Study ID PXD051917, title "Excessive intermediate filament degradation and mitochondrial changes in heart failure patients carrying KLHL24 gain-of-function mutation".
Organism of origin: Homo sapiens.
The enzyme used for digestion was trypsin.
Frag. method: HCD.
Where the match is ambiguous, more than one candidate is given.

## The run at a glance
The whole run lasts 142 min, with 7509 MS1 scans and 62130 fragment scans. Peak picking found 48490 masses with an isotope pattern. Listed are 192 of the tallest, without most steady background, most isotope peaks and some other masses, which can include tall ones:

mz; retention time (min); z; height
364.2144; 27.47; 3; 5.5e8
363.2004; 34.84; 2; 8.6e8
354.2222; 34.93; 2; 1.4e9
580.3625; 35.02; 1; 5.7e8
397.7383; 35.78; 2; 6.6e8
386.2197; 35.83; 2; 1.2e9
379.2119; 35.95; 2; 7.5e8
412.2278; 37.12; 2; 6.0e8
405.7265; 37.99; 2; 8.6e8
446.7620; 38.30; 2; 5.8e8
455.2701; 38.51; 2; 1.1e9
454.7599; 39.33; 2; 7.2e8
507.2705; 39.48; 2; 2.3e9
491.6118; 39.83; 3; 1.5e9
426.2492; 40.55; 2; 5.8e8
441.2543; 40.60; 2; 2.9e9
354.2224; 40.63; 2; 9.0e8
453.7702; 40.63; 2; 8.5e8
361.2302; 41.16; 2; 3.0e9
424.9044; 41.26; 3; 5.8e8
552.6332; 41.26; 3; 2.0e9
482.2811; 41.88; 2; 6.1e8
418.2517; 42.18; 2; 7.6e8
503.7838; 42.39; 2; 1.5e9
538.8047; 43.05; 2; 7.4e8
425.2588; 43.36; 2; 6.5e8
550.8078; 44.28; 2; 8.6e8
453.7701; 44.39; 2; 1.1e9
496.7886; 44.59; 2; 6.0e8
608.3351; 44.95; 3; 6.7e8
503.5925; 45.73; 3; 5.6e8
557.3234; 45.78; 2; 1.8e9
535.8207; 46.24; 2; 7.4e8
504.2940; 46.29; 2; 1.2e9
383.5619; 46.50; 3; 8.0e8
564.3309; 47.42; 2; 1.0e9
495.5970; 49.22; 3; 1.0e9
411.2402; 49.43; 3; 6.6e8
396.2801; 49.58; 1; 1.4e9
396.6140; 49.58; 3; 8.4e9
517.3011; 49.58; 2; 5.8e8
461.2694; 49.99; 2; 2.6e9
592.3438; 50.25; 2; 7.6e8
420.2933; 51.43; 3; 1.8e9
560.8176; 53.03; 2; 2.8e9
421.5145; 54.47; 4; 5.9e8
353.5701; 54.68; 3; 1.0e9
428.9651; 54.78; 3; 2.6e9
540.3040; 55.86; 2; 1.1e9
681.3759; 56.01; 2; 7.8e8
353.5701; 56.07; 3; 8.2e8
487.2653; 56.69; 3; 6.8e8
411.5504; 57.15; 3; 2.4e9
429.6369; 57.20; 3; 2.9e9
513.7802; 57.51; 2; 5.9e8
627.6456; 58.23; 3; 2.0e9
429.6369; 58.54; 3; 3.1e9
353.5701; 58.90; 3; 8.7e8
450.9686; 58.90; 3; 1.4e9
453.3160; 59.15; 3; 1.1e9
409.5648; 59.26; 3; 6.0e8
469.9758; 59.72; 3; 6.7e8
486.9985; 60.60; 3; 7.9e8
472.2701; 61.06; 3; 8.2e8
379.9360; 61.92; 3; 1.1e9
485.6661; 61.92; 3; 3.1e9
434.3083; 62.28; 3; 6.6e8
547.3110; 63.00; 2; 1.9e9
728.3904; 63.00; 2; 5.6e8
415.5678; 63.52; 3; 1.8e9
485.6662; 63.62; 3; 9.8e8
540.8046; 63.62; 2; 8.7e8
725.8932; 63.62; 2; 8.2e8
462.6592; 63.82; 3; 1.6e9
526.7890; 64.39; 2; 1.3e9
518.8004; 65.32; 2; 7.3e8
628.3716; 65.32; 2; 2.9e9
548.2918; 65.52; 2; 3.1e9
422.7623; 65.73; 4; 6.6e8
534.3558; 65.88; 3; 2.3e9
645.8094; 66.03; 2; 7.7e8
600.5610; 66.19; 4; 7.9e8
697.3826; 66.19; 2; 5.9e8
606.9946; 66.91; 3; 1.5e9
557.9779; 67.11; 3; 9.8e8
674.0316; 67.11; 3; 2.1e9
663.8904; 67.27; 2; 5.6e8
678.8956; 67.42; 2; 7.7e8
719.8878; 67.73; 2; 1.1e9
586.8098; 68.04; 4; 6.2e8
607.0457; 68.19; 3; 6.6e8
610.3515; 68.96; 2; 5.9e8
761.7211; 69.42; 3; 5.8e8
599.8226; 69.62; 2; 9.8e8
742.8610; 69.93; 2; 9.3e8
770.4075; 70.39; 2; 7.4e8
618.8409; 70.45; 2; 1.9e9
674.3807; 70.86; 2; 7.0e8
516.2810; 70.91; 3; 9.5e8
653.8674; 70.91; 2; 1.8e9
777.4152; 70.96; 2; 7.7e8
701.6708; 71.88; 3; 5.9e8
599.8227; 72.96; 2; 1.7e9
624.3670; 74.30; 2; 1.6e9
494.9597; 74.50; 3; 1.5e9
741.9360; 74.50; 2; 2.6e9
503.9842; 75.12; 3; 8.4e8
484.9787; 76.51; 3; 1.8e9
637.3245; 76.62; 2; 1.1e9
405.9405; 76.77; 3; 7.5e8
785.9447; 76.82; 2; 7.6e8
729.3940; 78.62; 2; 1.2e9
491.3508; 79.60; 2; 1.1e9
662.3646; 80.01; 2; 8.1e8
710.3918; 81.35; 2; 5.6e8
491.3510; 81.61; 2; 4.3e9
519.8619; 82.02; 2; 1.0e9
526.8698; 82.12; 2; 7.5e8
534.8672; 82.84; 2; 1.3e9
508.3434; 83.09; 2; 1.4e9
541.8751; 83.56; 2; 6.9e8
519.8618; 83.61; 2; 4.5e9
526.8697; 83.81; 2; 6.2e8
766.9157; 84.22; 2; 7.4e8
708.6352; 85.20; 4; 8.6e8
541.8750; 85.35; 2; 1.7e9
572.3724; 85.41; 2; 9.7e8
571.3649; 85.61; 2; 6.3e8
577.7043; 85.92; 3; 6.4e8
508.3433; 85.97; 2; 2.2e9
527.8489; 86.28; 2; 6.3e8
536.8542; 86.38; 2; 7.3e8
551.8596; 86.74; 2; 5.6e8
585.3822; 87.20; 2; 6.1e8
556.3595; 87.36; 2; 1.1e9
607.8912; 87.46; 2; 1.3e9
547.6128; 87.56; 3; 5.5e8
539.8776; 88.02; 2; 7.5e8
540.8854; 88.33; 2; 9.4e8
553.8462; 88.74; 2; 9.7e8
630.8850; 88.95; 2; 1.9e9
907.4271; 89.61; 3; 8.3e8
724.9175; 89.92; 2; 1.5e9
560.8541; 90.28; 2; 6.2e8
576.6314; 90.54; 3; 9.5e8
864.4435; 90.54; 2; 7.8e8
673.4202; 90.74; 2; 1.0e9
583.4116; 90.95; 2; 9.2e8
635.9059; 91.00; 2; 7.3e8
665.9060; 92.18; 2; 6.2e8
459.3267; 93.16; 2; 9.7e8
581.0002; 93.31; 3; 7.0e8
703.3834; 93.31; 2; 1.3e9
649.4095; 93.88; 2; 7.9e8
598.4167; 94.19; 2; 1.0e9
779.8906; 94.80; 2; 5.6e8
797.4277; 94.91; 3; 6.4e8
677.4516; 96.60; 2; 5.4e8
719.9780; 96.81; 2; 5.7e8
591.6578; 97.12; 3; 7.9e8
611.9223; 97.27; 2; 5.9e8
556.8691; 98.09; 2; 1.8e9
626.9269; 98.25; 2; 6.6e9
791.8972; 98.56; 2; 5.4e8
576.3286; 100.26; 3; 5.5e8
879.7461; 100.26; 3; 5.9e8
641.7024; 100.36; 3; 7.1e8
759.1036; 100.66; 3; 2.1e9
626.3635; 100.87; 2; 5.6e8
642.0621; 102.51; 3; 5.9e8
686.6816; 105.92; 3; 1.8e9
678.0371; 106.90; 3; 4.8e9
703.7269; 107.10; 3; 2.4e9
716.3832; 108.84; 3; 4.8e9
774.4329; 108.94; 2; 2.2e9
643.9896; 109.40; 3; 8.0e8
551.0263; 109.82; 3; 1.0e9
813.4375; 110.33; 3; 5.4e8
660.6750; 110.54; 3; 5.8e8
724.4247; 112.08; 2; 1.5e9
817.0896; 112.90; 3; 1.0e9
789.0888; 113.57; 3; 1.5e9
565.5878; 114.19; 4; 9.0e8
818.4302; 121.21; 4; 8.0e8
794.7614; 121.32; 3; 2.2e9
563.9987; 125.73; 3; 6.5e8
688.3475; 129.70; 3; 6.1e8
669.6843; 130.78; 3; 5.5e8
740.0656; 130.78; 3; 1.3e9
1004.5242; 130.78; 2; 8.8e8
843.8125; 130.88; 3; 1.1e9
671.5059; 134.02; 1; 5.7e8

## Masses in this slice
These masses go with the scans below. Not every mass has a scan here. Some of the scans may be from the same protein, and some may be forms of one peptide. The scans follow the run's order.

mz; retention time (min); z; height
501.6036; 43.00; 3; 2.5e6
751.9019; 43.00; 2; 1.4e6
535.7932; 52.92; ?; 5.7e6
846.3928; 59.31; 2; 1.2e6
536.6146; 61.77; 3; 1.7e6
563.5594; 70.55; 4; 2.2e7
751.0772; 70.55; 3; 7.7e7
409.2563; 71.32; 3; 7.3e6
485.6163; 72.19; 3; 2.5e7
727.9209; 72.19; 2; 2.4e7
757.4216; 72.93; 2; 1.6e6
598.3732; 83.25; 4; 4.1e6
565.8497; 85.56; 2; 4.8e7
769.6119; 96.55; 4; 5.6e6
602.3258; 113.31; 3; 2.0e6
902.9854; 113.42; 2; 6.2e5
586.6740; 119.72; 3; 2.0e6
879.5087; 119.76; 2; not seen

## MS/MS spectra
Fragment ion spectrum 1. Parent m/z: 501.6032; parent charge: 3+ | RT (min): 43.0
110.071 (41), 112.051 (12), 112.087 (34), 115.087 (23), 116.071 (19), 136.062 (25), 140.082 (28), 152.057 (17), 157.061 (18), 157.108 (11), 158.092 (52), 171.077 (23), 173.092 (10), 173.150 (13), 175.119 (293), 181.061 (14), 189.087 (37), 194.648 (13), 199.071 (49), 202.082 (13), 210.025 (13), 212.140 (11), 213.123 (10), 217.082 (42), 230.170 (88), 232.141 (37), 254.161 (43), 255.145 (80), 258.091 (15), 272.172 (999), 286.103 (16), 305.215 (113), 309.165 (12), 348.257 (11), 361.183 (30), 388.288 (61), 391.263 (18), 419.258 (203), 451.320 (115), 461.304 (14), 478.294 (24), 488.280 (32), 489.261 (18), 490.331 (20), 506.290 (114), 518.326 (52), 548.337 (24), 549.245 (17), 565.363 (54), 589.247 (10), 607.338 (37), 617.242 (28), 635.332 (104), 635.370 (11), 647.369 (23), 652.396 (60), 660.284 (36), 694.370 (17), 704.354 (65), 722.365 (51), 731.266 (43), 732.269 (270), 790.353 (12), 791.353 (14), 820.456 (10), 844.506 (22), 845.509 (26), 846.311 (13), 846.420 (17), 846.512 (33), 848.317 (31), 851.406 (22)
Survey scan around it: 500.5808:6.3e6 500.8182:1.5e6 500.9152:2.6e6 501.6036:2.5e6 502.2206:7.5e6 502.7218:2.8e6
Sequences that fit:
1. [+304.2071]-NSESESNK[+304.2071] (firm)
Assigned peaks: 305.215 [intact tag]; 391.263 [a_1]; 419.258 [b_1]; 451.320 [y_1]; 478.294 [a_2]; 488.280 [b_2-H2O]; 489.261 [b_2-NH3]; 506.290 [b_2]; 548.337 [y_2-NH3]; 565.363 [y_2]; 607.338 [a_3]; 635.332 [b_3]; 635.370 [y_3-NH3]; 652.396 [y_3]; 694.370 [a_4]; 704.354 [b_4-H2O]; 722.365 [b_4]; 851.406 [b_5]

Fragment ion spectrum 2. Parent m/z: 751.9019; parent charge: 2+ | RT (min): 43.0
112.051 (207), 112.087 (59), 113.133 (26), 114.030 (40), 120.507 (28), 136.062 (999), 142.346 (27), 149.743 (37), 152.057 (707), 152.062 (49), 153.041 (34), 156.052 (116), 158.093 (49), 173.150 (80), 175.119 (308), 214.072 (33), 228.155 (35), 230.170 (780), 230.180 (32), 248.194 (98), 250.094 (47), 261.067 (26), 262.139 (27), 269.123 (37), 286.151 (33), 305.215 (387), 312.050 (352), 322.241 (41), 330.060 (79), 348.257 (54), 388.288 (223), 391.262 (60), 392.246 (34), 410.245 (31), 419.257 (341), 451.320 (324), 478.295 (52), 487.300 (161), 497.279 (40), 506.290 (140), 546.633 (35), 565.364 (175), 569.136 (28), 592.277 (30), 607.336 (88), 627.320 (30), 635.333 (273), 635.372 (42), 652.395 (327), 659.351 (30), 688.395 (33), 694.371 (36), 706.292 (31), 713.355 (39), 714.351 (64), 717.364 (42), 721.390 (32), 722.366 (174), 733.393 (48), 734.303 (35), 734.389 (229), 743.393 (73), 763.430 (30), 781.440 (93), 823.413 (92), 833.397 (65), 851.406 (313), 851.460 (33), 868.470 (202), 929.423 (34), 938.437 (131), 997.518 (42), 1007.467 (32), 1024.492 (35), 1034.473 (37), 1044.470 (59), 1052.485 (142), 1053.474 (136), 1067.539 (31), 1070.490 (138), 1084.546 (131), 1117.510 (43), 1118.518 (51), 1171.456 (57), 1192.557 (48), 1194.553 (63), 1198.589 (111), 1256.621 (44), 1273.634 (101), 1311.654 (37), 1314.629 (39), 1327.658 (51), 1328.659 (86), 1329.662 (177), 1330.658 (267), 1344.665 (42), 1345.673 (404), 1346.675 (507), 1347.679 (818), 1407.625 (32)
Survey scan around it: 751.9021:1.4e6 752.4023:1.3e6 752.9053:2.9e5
The same neutral mass as scan 1, at another charge and at about the same time. Recurring here: that scan's b_1, b_2, b_3, b_4, b_5, y_1, y_2 and y_3.
Sequences that fit:
1. [+304.2071]-NSESESNK[+304.2071] (firm)
Assigned peaks: 305.215 [intact tag]; 391.262 [a_1]; 419.257 [b_1]; 451.320 [y_1]; 478.295 [a_2]; 506.290 [b_2]; 565.364 [y_2]; 607.336 [a_3]; 635.333 [b_3]; 635.372 [y_3-NH3]; 652.395 [y_3]; 694.371 [a_4]; 722.366 [b_4]; 743.393 [parent-NH3++]; 763.430 [y_4-H2O]; 781.440 [y_4]; 823.413 [a_5]; 833.397 [b_5-H2O]; 851.406 [b_5]; 868.470 [y_5]; 938.437 [b_6]; 997.518 [y_6]; 1024.492 [a_7]; 1034.473 [b_7-H2O]; 1052.485 [b_7]; 1084.546 [y_7]

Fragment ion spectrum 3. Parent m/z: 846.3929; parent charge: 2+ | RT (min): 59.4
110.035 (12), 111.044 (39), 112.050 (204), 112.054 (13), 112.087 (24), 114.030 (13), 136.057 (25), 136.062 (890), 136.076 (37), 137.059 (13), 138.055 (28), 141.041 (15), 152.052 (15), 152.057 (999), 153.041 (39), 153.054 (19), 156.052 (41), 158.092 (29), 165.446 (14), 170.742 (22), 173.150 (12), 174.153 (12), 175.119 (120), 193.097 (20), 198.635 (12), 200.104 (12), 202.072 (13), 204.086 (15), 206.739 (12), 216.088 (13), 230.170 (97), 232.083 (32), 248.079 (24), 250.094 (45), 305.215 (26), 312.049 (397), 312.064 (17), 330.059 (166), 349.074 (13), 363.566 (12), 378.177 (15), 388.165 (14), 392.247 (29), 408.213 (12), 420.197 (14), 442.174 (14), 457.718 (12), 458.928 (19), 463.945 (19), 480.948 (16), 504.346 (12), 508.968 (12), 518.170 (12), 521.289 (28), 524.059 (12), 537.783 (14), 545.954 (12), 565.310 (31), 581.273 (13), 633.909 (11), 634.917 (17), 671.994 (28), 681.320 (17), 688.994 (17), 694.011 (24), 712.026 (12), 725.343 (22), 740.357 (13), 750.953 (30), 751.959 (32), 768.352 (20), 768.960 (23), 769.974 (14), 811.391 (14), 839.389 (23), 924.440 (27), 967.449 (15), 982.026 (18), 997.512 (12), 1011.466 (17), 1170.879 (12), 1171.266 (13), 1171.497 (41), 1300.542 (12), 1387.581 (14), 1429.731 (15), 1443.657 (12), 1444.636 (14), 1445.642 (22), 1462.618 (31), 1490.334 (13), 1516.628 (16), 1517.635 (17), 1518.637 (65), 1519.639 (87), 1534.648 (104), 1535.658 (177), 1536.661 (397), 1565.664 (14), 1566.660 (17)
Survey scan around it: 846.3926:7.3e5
Sequences that fit:
1. [+304.2071]-SEC[+57.0215]SAQC[+57.0215]GLGYR (good)
Assigned peaks: 112.087 [imm R-NH3]; 136.076 [imm Y]; 158.092 [y_1-NH3]; 175.119 [y_1]; 305.215 [intact tag]; 378.177 [y_3-NH3]; 392.247 [b_1]; 521.289 [b_2]; 565.310 [y_5]; 681.320 [b_3]; 725.343 [y_6]; 740.357 [a_4]; 768.352 [b_4]; 811.391 [a_5]; 839.389 [b_5]; 924.440 [y_8]; 967.449 [b_6]; 1011.466 [y_9]; 1171.497 [y_10]; 1300.542 [y_11]

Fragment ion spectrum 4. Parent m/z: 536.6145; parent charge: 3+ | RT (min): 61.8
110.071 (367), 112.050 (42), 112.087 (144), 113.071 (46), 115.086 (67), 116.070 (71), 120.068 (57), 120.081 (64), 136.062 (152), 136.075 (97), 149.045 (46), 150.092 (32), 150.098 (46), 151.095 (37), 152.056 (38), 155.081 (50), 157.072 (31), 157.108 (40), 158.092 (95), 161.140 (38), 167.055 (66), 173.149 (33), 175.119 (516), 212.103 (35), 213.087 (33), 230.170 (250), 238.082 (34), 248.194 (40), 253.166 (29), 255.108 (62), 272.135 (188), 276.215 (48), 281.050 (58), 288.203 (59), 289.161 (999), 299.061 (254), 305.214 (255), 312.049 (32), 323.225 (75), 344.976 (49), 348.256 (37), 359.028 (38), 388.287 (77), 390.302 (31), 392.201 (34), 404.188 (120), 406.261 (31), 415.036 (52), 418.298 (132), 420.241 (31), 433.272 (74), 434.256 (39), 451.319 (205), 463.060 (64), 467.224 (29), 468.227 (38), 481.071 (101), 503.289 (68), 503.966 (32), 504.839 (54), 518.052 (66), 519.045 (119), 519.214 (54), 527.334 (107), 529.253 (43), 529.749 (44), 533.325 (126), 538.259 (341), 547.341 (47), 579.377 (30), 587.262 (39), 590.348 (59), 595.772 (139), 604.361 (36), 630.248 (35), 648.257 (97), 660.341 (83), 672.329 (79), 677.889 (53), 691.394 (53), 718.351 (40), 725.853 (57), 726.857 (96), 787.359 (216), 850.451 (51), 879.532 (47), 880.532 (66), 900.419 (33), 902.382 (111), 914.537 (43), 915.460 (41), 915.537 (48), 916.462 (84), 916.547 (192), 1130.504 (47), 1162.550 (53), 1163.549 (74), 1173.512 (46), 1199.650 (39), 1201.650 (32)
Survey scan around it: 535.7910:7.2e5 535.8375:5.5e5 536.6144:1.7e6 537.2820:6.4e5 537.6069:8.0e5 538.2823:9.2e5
Sequences that fit:
1. [+304.2071]-LN[+0.9840]GTLREDDNR (firm)
Assigned peaks: 112.087 [imm R-NH3]; 157.108 [y_1-H2O]; 158.092 [y_1-NH3]; 175.119 [y_1]; 272.135 [y_2-NH3]; 289.161 [y_2]; 305.214 [intact tag]; 390.302 [a_1]; 404.188 [y_3]; 418.298 [b_1]; 519.214 [y_4]; 529.253 [y_9-H2O++]; 529.749 [y_9-NH3++]; 533.325 [b_2]; 538.259 [y_9++]; 587.262 [y_10-NH3++]; 590.348 [b_3]; 595.772 [y_10++]; 630.248 [y_5-H2O]; 648.257 [y_5]; 660.341 [b_9++]; 691.394 [b_4]; 900.419 [y_7-NH3]; 1173.512 [y_10-NH3]

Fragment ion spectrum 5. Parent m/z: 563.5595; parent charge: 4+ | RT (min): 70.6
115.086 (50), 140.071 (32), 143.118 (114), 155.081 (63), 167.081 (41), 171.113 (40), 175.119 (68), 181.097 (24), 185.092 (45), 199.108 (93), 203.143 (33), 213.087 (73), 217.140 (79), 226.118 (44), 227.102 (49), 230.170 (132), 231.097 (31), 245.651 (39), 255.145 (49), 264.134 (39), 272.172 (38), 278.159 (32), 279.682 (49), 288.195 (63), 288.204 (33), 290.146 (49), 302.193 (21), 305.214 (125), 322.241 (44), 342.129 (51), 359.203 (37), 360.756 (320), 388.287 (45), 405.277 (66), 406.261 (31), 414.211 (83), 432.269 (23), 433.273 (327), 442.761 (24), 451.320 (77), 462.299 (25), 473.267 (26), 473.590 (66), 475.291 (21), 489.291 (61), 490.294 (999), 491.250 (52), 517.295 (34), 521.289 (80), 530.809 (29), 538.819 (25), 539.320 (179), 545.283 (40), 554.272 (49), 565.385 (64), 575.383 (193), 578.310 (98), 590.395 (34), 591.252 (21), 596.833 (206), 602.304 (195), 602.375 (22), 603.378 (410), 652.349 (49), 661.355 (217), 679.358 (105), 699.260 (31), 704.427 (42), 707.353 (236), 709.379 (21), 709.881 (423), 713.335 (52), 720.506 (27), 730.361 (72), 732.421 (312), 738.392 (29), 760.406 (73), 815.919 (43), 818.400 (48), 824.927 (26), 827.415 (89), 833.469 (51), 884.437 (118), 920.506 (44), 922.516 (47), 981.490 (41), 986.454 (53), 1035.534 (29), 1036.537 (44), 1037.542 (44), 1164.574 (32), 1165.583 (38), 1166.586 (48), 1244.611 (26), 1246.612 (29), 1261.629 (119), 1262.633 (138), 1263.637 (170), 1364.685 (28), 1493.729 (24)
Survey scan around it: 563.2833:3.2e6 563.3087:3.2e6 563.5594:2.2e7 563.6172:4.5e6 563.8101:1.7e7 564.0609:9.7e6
Sequences that fit:
1. [+304.2071]-QGIETPEDQNDLRK[+304.2071] (firm)
Assigned peaks: 143.118 [internal GI-CO]; 171.113 [internal GI]; 181.097 [internal TP-H2O]; 199.108 [internal TP]; 203.143 [y_2+++]; 213.087 [internal ET-H2O]; 227.102 [internal PE]; 231.097 [internal ET]; 305.214 [intact tag]; 342.129 [internal PED]; 360.756 [y_3++]; 405.277 [a_1]; 433.273 [b_1]; 451.320 [y_1]; 462.299 [a_2]; 473.267 [b_2-NH3]; 473.590 [y_9+++]; 475.291 [y_5++]; 490.294 [b_2]; 530.809 [y_6-NH3++]; 539.320 [y_6++]; 575.383 [a_3]; 590.395 [y_2-NH3]; 596.833 [y_7++]; 603.378 [b_3]; 652.349 [y_8-H2O++]; 661.355 [y_8++]; 699.260 [internal PEDQND]; 704.427 [a_4]; 709.881 [y_9++]; 720.506 [y_3]; 732.421 [b_4]; 760.406 [y_10++]; 815.919 [y_11-H2O++]; 824.927 [y_11++]; 833.469 [b_5]
Probable co-eluting peptide: [+304.2071]-TDGEPGPQGWSPR/3 at m/z 563.28, with 175.119 [y_1]; 272.172 [y_2]; 359.203 [y_3]; 521.289 [b_2]; 545.283 [y_4]; 578.310 [b_3]; 602.304 [y_5]; 707.353 [b_4]; 730.361 [y_6]; 827.415 [y_7]; 884.437 [y_8]; 981.490 [y_9]

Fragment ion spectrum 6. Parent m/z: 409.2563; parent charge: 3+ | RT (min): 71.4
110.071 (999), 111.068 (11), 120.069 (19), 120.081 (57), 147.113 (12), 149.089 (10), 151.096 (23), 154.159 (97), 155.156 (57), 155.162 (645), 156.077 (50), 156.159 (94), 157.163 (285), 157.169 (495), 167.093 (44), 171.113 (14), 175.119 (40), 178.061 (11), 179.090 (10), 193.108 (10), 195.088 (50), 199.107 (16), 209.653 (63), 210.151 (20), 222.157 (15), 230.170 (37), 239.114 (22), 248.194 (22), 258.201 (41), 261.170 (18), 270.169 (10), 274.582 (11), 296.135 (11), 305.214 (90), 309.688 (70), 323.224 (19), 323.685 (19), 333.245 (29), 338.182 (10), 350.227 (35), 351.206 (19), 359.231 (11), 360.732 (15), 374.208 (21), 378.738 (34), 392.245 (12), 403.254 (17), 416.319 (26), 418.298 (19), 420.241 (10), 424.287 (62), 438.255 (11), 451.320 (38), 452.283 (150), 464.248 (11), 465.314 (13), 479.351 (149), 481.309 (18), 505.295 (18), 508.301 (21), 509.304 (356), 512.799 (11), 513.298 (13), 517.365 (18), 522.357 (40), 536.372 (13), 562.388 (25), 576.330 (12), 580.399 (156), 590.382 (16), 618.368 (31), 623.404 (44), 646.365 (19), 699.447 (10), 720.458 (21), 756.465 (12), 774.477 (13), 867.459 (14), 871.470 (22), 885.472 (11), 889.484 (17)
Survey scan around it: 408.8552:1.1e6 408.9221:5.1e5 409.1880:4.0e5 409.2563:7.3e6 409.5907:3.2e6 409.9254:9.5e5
Sequences that fit: no confident match

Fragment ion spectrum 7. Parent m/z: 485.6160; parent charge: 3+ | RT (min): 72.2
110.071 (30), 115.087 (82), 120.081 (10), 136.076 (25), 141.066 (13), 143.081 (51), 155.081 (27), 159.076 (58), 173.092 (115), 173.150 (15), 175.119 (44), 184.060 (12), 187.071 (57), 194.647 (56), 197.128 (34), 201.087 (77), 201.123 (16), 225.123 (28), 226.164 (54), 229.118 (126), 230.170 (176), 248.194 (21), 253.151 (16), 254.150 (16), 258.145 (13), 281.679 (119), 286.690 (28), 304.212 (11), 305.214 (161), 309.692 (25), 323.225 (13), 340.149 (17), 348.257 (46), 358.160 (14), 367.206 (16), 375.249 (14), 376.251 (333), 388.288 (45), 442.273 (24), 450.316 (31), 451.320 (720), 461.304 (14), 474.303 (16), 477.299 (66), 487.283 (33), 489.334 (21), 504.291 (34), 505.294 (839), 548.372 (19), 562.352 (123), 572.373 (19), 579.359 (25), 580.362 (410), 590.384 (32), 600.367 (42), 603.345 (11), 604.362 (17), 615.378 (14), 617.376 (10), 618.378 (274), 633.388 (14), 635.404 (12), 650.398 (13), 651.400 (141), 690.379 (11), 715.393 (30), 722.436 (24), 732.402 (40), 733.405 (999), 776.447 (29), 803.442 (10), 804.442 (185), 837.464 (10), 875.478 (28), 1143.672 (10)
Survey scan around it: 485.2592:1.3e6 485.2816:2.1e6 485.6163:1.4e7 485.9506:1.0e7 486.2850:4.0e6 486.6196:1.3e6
Sequences that fit:
1. [+304.2071]-AELDAAEK[+304.2071] (firm)
Assigned peaks: 115.087 [internal AA-CO]; 143.081 [internal AA]; 159.076 [internal DA-CO]; 173.092 [internal AE-CO]; 187.071 [internal DA]; 201.087 [internal AE]; 201.123 [internal LD-CO]; 226.164 [y_1++]; 229.118 [internal LD]; 281.679 [y_2-H2O++]; 305.214 [intact tag]; 340.149 [internal ELD-H2O]; 348.257 [a_1]; 358.160 [internal ELD]; 376.251 [b_1]; 451.320 [y_1]; 477.299 [a_2]; 487.283 [b_2-H2O]; 505.294 [b_2]; 562.352 [y_2-H2O]; 580.362 [y_2]; 590.384 [a_3]; 600.367 [b_3-H2O]; 618.378 [b_3]; 633.388 [y_3-H2O]; 651.400 [y_3]; 715.393 [b_4-H2O]; 722.436 [y_4]; 733.405 [b_4]; 776.447 [a_5]; 804.442 [b_5]; 837.464 [y_5]; 875.478 [b_6]

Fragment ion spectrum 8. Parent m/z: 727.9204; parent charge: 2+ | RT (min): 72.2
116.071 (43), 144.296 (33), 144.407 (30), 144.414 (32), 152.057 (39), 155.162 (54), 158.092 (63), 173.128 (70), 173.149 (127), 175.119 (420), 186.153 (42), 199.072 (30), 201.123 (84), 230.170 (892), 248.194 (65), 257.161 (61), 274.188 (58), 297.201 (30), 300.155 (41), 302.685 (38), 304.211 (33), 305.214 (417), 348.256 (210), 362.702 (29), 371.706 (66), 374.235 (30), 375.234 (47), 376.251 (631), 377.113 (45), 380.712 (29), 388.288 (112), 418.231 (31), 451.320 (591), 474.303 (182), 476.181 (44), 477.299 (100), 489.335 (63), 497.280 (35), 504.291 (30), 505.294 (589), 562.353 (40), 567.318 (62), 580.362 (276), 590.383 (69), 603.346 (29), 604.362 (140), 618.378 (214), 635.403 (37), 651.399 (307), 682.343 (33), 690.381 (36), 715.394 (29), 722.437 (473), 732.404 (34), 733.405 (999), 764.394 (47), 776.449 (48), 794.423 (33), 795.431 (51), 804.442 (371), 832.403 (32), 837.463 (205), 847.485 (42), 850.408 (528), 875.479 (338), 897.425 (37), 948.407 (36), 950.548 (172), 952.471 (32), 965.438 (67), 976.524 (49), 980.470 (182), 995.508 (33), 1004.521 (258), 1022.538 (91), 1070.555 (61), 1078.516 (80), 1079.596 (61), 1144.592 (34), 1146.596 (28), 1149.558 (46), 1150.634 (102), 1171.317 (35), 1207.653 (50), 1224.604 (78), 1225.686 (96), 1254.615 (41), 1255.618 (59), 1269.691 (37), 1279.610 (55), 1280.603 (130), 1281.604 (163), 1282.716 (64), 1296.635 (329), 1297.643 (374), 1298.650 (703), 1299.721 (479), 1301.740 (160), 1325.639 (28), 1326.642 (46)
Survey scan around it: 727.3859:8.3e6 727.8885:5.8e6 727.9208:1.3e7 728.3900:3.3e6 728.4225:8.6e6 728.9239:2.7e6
Same neutral mass as scan 7, in a different charge state and at about the same time. Recurring here: that scan's b_4, b_5, b_6, y_1, y_2, y_3, y_4 and y_5.
Sequences that fit:
1. [+304.2071]-AELDAAEK[+304.2071] (firm)
Assigned peaks: 300.155 [internal LDA]; 305.214 [intact tag]; 348.256 [a_1]; 376.251 [b_1]; 451.320 [y_1]; 477.299 [a_2]; 505.294 [b_2]; 562.353 [y_2-H2O]; 580.362 [y_2]; 590.383 [a_3]; 618.378 [b_3]; 651.399 [y_3]; 715.394 [b_4-H2O]; 722.437 [y_4]; 733.405 [b_4]; 776.449 [a_5]; 804.442 [b_5]; 837.463 [y_5]; 847.485 [a_6]; 875.479 [b_6]; 950.548 [y_6]; 976.524 [a_7]; 1004.521 [b_7]; 1079.596 [y_7]
Probable co-eluting peptide: [+304.2071]-ALDC[+57.0215]SEVTVR/2 at m/z 727.39, with 175.119 [y_1]; 274.188 [y_2]; 375.234 [y_3]; 474.303 [y_4]; 489.335 [b_2]; 603.346 [y_5]; 604.362 [b_3]; 690.381 [y_6]; 764.394 [b_4]; 850.408 [y_7]; 965.438 [y_8]; 980.470 [b_6]; 1078.516 [y_9]

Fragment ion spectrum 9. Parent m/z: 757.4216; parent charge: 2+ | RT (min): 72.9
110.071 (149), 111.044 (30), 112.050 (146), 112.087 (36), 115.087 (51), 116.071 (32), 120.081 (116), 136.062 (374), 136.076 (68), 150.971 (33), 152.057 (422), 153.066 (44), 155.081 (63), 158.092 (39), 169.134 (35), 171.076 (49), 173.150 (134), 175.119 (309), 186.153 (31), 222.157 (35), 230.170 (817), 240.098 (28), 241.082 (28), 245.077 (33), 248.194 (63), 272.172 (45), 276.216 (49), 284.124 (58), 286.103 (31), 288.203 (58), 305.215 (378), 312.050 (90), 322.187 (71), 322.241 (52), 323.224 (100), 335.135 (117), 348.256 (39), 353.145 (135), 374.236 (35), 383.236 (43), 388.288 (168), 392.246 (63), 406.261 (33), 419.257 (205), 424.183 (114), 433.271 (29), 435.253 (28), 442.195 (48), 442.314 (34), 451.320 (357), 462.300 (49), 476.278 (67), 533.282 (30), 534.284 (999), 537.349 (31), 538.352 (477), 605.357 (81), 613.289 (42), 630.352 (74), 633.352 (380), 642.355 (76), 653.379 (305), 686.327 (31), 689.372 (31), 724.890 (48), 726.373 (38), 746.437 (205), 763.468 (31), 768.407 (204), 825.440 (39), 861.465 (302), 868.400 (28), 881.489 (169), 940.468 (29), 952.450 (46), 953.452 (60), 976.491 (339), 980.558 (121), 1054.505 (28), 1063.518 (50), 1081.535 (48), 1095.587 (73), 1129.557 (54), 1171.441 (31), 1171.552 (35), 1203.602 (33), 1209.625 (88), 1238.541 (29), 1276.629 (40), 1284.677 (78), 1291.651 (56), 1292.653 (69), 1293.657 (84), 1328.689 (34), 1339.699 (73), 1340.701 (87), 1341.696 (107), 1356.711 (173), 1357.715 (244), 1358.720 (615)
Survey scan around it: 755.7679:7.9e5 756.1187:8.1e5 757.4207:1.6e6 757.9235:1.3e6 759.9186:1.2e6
Sequences that fit:
1. [+304.2071]-NDVLDDSK[+304.2071] (firm)
Assigned peaks: 305.215 [intact tag]; 419.257 [b_1]; 451.320 [y_1]; 534.284 [b_2]; 538.352 [y_2]; 605.357 [a_3]; 633.352 [b_3]; 653.379 [y_3]; 746.437 [b_4]; 768.407 [y_4]; 861.465 [b_5]; 881.489 [y_5]; 976.491 [b_6]; 980.558 [y_6]; 1063.518 [b_7]; 1095.587 [y_7]

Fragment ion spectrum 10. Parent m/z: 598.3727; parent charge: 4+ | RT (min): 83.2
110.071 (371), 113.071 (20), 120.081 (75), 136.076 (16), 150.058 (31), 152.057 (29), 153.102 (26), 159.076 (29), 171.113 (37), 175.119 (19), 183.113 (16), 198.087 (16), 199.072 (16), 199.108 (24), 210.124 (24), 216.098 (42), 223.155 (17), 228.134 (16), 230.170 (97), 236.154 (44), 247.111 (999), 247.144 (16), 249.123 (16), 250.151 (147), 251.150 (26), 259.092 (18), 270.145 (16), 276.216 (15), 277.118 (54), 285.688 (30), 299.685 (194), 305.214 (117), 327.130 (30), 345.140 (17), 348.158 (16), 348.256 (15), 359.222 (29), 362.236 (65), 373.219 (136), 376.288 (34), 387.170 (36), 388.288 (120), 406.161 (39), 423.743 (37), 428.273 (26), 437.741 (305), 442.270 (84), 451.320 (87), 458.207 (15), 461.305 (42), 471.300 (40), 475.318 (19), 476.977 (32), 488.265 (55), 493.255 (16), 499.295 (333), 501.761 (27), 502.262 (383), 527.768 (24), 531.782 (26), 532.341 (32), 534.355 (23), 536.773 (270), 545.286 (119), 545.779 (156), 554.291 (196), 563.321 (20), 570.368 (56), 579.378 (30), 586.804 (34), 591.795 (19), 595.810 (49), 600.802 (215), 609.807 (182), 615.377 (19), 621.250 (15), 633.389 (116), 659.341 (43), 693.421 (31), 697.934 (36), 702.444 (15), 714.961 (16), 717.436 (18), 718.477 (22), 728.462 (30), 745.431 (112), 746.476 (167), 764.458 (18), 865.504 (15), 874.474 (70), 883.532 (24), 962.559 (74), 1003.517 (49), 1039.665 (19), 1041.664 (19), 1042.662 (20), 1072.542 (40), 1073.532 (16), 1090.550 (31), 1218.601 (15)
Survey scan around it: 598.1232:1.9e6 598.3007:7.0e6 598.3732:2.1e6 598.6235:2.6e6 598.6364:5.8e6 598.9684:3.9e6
Sequences that fit:
1. [+304.2071]-GIGTLHLK[+304.2071]PTANQK[+304.2071] (firm)
Assigned peaks: 110.071 [imm H]; 305.214 [intact tag]; 362.236 [b_1]; 442.270 [b_6++]; 451.320 [y_1]; 475.318 [b_2]; 476.977 [b_8+++]; 532.341 [b_3]; 579.378 [y_2]; 615.377 [b_4-H2O]; 633.389 [b_4]; 693.421 [y_3]; 697.934 [y_7++]; 714.961 [b_8++]; 718.477 [a_5]; 728.462 [b_5-H2O]; 746.476 [b_5]; 764.458 [y_4]; 865.504 [y_5]; 883.532 [b_6]; 962.559 [y_6]

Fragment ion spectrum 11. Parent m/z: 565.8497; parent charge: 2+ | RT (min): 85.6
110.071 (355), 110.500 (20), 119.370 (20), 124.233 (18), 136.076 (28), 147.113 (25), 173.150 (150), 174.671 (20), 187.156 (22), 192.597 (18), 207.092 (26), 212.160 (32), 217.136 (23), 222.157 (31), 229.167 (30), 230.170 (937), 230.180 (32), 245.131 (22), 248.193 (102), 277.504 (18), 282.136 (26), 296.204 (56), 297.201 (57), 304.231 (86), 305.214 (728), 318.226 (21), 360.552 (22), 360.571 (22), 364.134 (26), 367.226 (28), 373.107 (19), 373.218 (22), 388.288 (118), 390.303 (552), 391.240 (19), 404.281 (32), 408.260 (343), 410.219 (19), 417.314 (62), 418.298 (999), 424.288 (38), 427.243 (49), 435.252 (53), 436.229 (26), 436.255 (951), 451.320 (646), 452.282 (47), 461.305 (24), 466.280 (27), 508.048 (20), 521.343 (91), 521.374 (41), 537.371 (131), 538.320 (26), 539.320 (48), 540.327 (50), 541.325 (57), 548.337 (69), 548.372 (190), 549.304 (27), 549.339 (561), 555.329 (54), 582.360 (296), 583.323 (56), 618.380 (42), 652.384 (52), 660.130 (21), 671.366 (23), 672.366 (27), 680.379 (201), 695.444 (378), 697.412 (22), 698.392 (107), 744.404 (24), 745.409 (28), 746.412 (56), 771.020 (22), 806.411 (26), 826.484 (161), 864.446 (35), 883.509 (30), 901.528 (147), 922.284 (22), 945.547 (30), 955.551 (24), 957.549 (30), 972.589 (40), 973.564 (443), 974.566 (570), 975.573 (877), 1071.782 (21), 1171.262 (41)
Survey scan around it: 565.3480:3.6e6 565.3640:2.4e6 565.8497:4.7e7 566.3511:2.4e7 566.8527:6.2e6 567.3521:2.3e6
Sequences that fit: none found

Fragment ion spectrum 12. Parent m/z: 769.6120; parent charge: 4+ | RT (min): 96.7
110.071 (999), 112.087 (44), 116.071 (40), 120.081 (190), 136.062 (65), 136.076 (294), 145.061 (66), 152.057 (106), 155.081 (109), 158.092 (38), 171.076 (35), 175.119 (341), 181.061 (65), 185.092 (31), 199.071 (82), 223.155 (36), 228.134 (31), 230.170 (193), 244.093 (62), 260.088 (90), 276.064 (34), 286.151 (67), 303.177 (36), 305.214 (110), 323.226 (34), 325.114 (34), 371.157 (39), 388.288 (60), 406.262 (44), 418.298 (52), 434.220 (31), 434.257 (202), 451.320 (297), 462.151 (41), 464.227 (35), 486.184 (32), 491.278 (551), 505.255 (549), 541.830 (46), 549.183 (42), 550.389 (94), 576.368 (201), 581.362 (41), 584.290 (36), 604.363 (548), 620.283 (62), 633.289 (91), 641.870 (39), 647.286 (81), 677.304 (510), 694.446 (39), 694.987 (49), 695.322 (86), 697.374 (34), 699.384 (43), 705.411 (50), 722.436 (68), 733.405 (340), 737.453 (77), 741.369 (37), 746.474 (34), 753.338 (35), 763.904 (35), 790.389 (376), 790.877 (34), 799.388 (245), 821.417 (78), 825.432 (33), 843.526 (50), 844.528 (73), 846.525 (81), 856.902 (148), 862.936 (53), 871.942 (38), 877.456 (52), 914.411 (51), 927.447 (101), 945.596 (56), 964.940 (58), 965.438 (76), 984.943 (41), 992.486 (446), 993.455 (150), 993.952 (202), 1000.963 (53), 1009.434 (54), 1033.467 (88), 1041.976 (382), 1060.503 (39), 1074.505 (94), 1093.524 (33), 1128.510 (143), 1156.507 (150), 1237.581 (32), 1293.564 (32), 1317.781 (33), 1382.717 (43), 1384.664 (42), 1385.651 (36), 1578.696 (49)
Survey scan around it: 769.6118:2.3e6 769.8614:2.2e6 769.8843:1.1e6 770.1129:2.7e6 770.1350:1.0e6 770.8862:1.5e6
Sequences that fit:
1. [+304.2071]-EGIESGDPGTDDGRFYFHLGDAMQR picked at isotope +1 (firm)
Assigned peaks: 110.071 [imm H]; 112.087 [imm R-NH3]; 120.081 [imm F]; 136.076 [imm Y]; 145.061 [internal SG]; 155.081 [internal PG]; 158.092 [y_1-NH3]; 175.119 [y_1]; 244.093 [internal GDA]; 260.088 [internal SGD]; 286.151 [y_2-NH3]; 303.177 [y_2]; 305.214 [intact tag]; 371.157 [internal DPGT]; 406.262 [a_1]; 434.220 [y_3]; 434.257 [b_1]; 464.227 [y_8++]; 486.184 [internal PGTDD]; 491.278 [b_2]; 505.255 [y_4]; 576.368 [a_3]; 604.363 [b_3]; 620.283 [y_5]; 677.304 [y_6]; 694.987 [y_18+++]; 695.322 [y_18+++ 13C]; 705.411 [a_4]; 733.405 [b_4]; 790.389 [y_7]; 790.877 [y_13-NH3++]; 799.388 [y_13++]; 856.902 [y_14++]; 877.456 [b_6]; 914.411 [y_15++]; 927.447 [y_8]; 964.940 [y_16++]; 965.438 [y_16++ 13C]; 984.943 [y_17-NH3++]; 992.486 [b_7]; 993.455 [y_17++]; 993.952 [y_17++ 13C]; 1000.963 [b_16++]; 1033.467 [y_18-NH3++]; 1041.976 [y_18++]; 1237.581 [y_10]

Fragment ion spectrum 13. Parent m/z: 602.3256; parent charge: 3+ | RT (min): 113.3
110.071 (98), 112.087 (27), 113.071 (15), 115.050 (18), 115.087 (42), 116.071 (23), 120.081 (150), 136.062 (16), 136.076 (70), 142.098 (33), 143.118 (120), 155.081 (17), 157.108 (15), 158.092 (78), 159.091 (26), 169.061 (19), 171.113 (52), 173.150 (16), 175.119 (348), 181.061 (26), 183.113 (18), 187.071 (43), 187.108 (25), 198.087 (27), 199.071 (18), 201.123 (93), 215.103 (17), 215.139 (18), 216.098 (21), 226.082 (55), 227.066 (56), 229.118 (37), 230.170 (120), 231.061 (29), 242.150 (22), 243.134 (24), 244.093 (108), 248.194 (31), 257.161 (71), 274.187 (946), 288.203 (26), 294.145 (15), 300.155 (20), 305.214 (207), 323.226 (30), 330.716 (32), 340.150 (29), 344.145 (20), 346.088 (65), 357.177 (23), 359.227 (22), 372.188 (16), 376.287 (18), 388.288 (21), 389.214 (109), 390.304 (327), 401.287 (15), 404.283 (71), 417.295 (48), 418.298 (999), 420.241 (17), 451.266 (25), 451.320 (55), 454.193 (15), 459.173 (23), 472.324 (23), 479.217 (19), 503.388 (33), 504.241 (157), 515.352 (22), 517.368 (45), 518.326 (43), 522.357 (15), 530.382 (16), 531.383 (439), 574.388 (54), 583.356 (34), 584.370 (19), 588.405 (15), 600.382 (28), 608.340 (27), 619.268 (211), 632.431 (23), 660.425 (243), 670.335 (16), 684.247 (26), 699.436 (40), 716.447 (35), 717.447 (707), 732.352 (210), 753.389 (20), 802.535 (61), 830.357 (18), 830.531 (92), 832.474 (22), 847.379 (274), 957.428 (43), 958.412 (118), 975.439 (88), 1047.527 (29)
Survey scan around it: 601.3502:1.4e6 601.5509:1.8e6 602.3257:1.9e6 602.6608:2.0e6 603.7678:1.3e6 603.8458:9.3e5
Sequences that fit:
1. [+304.2071]-IIEGLQDLDDDVR (firm)
Assigned peaks: 112.087 [imm R-NH3]; 143.118 [internal GL-CO]; 157.108 [y_1-H2O]; 158.092 [y_1-NH3]; 169.061 [internal EG-H2O]; 171.113 [internal GL]; 175.119 [y_1]; 187.071 [internal EG]; 187.108 [internal DV-CO]; 201.123 [internal DL-CO]; 215.103 [internal DV]; 215.139 [internal IE-CO]; 216.098 [internal QD-CO]; 229.118 [internal DL]; 231.061 [internal DD]; 242.150 [internal LQ]; 243.134 [internal IE]; 244.093 [internal QD]; 257.161 [y_2-NH3]; 274.187 [y_2]; 300.155 [internal IEG]; 305.214 [intact tag]; 344.145 [internal DLD]; 346.088 [internal DDD]; 357.177 [internal LQD]; 372.188 [y_3-NH3]; 389.214 [y_3]; 390.304 [a_1]; 418.298 [b_1]; 459.173 [internal DLDD]; 479.217 [y_8-H2O++]; 503.388 [a_2]; 504.241 [y_4]; 531.383 [b_2]; 619.268 [y_5]; 632.431 [a_3]; 660.425 [b_3]; 699.436 [b_4-H2O]; 717.447 [b_4]; 732.352 [y_6]; 802.535 [a_5]; 830.357 [y_7-NH3]; 830.531 [b_5]; 847.379 [y_7]; 957.428 [y_8-H2O]; 958.412 [y_8-NH3]; 975.439 [y_8]

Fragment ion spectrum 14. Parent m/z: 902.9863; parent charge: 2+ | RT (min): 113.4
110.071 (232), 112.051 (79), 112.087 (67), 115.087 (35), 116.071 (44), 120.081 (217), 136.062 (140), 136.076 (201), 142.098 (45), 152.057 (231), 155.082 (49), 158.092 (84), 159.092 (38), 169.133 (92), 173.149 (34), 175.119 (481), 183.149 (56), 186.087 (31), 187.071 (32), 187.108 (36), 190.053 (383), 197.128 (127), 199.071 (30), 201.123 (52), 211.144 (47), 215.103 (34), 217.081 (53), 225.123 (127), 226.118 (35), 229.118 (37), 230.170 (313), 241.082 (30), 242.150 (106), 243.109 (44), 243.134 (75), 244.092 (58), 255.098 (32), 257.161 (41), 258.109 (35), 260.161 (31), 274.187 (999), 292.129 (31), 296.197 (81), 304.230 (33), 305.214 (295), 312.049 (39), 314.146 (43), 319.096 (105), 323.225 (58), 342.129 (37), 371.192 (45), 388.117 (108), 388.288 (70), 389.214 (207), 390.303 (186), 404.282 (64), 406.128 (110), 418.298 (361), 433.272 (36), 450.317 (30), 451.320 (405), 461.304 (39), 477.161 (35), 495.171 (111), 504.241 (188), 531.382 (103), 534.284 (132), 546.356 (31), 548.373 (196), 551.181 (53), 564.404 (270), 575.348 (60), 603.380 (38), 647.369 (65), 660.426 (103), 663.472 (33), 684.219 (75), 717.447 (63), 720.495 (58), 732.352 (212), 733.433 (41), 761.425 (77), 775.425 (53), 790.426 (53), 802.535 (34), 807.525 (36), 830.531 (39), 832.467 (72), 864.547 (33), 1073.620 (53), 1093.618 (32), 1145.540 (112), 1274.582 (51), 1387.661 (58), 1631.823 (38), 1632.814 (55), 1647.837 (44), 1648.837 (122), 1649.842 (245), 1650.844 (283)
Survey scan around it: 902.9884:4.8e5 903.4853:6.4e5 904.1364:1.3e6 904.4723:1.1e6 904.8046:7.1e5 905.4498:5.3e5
Same neutral mass as scan 13, at another charge and at about the same time. Recurring here: that scan's b_3, b_4, b_5, y_1, y_2, y_3, y_4 and y_6.
Sequences that fit:
1. [+304.2071]-IIEGLQDLDDDVR (firm)
Assigned peaks: 112.087 [imm R-NH3]; 158.092 [y_1-NH3]; 175.119 [y_1]; 257.161 [y_2-NH3]; 274.187 [y_2]; 305.214 [intact tag]; 389.214 [y_3]; 390.303 [a_1]; 418.298 [b_1]; 504.241 [y_4]; 531.382 [b_2]; 660.426 [b_3]; 717.447 [b_4]; 732.352 [y_6]; 802.535 [a_5]; 830.531 [b_5]; 1073.620 [b_7]; 1145.540 [y_10]; 1274.582 [y_11]; 1387.661 [y_12]

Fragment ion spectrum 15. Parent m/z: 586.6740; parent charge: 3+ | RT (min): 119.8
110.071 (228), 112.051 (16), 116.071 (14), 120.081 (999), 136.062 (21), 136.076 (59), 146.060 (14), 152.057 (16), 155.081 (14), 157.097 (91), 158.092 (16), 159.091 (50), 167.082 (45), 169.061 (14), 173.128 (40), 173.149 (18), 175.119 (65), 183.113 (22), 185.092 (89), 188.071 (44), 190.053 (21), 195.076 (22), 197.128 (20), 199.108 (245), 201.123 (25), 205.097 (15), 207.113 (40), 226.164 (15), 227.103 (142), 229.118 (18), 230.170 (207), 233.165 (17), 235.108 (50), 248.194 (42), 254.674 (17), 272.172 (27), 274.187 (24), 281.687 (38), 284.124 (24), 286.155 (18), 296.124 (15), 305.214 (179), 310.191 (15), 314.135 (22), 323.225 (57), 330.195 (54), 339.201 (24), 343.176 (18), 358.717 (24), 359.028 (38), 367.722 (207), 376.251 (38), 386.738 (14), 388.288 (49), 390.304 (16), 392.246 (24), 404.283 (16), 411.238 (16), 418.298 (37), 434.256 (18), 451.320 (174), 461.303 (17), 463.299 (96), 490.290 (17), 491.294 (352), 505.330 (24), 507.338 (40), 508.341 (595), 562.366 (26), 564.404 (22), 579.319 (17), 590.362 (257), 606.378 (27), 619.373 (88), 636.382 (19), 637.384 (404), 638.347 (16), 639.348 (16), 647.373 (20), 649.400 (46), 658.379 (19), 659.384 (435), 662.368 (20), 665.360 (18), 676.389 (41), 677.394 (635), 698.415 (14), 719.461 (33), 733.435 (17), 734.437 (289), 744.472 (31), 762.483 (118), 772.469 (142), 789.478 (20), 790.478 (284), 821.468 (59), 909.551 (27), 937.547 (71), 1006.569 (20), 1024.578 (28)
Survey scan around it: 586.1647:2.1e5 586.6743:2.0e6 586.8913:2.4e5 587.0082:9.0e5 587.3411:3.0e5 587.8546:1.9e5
Sequences that fit:
1. [+304.2071]-WVSIFSPEGK[+304.2071] (firm)
Assigned peaks: 120.081 [imm F]; 157.097 [internal SP-CO]; 159.091 [imm W]; 167.082 [internal SP-H2O]; 173.128 [internal SI-CO]; 183.113 [internal SI-H2O]; 185.092 [internal SP]; 199.108 [internal PE-CO]; 201.123 [internal SI]; 207.113 [internal FS-CO]; 226.164 [y_1++]; 227.103 [internal PE]; 235.108 [internal FS]; 254.674 [y_2++]; 284.124 [internal PEG]; 296.124 [internal SPE-H2O]; 305.214 [intact tag]; 310.191 [y_3-H2O++]; 314.135 [internal SPE]; 358.717 [y_4-H2O++]; 367.722 [y_4++]; 411.238 [y_5++]; 451.320 [y_1]; 463.299 [a_1]; 491.294 [b_1]; 508.341 [y_2]; 562.366 [a_2]; 590.362 [b_2]; 619.373 [y_3-H2O]; 637.384 [y_3]; 649.400 [a_3]; 659.384 [b_3-H2O]; 677.394 [b_3]; 734.437 [y_4]; 762.483 [a_4]; 772.469 [b_4-H2O]; 790.478 [b_4]; 821.468 [y_5]; 909.551 [a_5]; 937.547 [b_5]; 1006.569 [b_6-H2O]; 1024.578 [b_6]

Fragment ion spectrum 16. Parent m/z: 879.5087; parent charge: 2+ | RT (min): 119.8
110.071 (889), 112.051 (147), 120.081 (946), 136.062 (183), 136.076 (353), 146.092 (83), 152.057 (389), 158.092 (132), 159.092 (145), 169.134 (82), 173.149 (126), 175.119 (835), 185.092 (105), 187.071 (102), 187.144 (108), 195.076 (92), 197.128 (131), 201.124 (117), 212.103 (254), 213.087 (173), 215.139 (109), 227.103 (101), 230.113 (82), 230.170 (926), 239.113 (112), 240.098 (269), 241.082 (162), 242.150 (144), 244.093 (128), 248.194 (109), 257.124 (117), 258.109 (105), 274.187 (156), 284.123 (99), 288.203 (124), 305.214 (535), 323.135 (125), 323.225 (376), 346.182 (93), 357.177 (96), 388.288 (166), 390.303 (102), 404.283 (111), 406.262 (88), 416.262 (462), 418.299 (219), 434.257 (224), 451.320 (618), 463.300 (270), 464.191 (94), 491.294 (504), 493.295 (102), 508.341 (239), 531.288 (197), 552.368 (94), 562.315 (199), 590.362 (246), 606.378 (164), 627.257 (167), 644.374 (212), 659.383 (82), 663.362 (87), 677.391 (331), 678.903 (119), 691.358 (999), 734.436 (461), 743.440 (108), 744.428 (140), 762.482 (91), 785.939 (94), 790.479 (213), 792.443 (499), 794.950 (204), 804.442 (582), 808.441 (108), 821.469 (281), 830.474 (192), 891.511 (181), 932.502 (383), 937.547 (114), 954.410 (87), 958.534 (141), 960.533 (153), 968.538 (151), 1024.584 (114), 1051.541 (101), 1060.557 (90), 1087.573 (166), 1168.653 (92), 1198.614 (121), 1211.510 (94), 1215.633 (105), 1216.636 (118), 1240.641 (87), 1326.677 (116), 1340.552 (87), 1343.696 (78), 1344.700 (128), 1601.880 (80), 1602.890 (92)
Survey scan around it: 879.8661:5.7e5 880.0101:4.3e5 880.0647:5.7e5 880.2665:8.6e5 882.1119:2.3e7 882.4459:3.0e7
The same neutral mass as scan 15, at another charge and at about the same time. The peaks in common include scan 15's b_3, b_4, b_5, b_6, y_1, y_2, y_4 and y_5.
Sequences that fit:
1. [+304.2071]-WVSIFSPEGK[+304.2071] (firm)
Assigned peaks: 120.081 [imm F]; 159.092 [imm W]; 284.123 [internal PEG]; 305.214 [intact tag]; 451.320 [y_1]; 463.300 [a_1]; 491.294 [b_1]; 508.341 [y_2]; 590.362 [b_2]; 659.383 [b_3-H2O]; 677.391 [b_3]; 734.436 [y_4]; 762.482 [a_4]; 790.479 [b_4]; 804.442 [y_5-NH3]; 821.469 [y_5]; 937.547 [b_5]; 968.538 [y_6]; 1024.584 [b_6]; 1168.653 [y_8]

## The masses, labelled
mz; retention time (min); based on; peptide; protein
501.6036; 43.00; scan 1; [+304.2071]-NSESESNK[+304.2071]; NUP50
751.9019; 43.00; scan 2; [+304.2071]-NSESESNK[+304.2071]; NUP50
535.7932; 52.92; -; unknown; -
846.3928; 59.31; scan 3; [+304.2071]-SEC[+57.0215]SAQC[+57.0215]GLGYR; ADAMTS9
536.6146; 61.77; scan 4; [+304.2071]-LN[+0.9840]GTLREDDNR; SF1
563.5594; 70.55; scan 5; [+304.2071]-QGIETPEDQNDLRK[+304.2071]; SF1
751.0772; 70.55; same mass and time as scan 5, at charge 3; [+304.2071]-QGIETPEDQNDLRK[+304.2071]; SF1
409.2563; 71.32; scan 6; unknown; -
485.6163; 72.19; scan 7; [+304.2071]-AELDAAEK[+304.2071]; ASPH
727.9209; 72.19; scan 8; [+304.2071]-AELDAAEK[+304.2071]; ASPH
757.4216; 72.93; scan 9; [+304.2071]-NDVLDDSK[+304.2071]; ADAMTS9
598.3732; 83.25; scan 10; [+304.2071]-GIGTLHLK[+304.2071]PTANQK[+304.2071]; NUP50
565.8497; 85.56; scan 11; unknown; -
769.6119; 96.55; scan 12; [+304.2071]-EGIESGDPGTDDGRFYFHLGDAMQR picked at isotope +1; ASPH
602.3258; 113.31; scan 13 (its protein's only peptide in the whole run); [+304.2071]-IIEGLQDLDDDVR; BTAF1 (rests on one peptide)
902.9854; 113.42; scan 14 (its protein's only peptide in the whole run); [+304.2071]-IIEGLQDLDDDVR; BTAF1 (rests on one peptide)
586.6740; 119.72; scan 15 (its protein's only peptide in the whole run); [+304.2071]-WVSIFSPEGK[+304.2071]; TRIM3 (rests on one peptide)
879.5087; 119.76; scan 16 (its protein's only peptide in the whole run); [+304.2071]-WVSIFSPEGK[+304.2071]; TRIM3 (rests on one peptide)

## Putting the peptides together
- Scans 1, 2 and 10: 2 peptides of Nuclear pore complex protein Nup50 (NUP50, Q9UKX7). These scans cover residues 207-214 and 377-390 of its 468 residues.
- Scans 3 and 9: 2 peptides of A disintegrin and metalloproteinase with thrombospondin motifs 9 (ADAMTS9, Q9P2N4). These scans cover residues 945-956 and 1029-1036 of its 1935 residues.
- Scans 4 and 5: 2 peptides of Splicing factor 1 (SF1, Q15637). These scans cover residues 228-241 and 250-260 of its 639 residues.
- Scans 7, 8 and 12: 2 peptides of Aspartyl/asparaginyl beta-hydroxylase (ASPH, Q12797). These scans cover residues 343-350 and 513-537 of its 758 residues.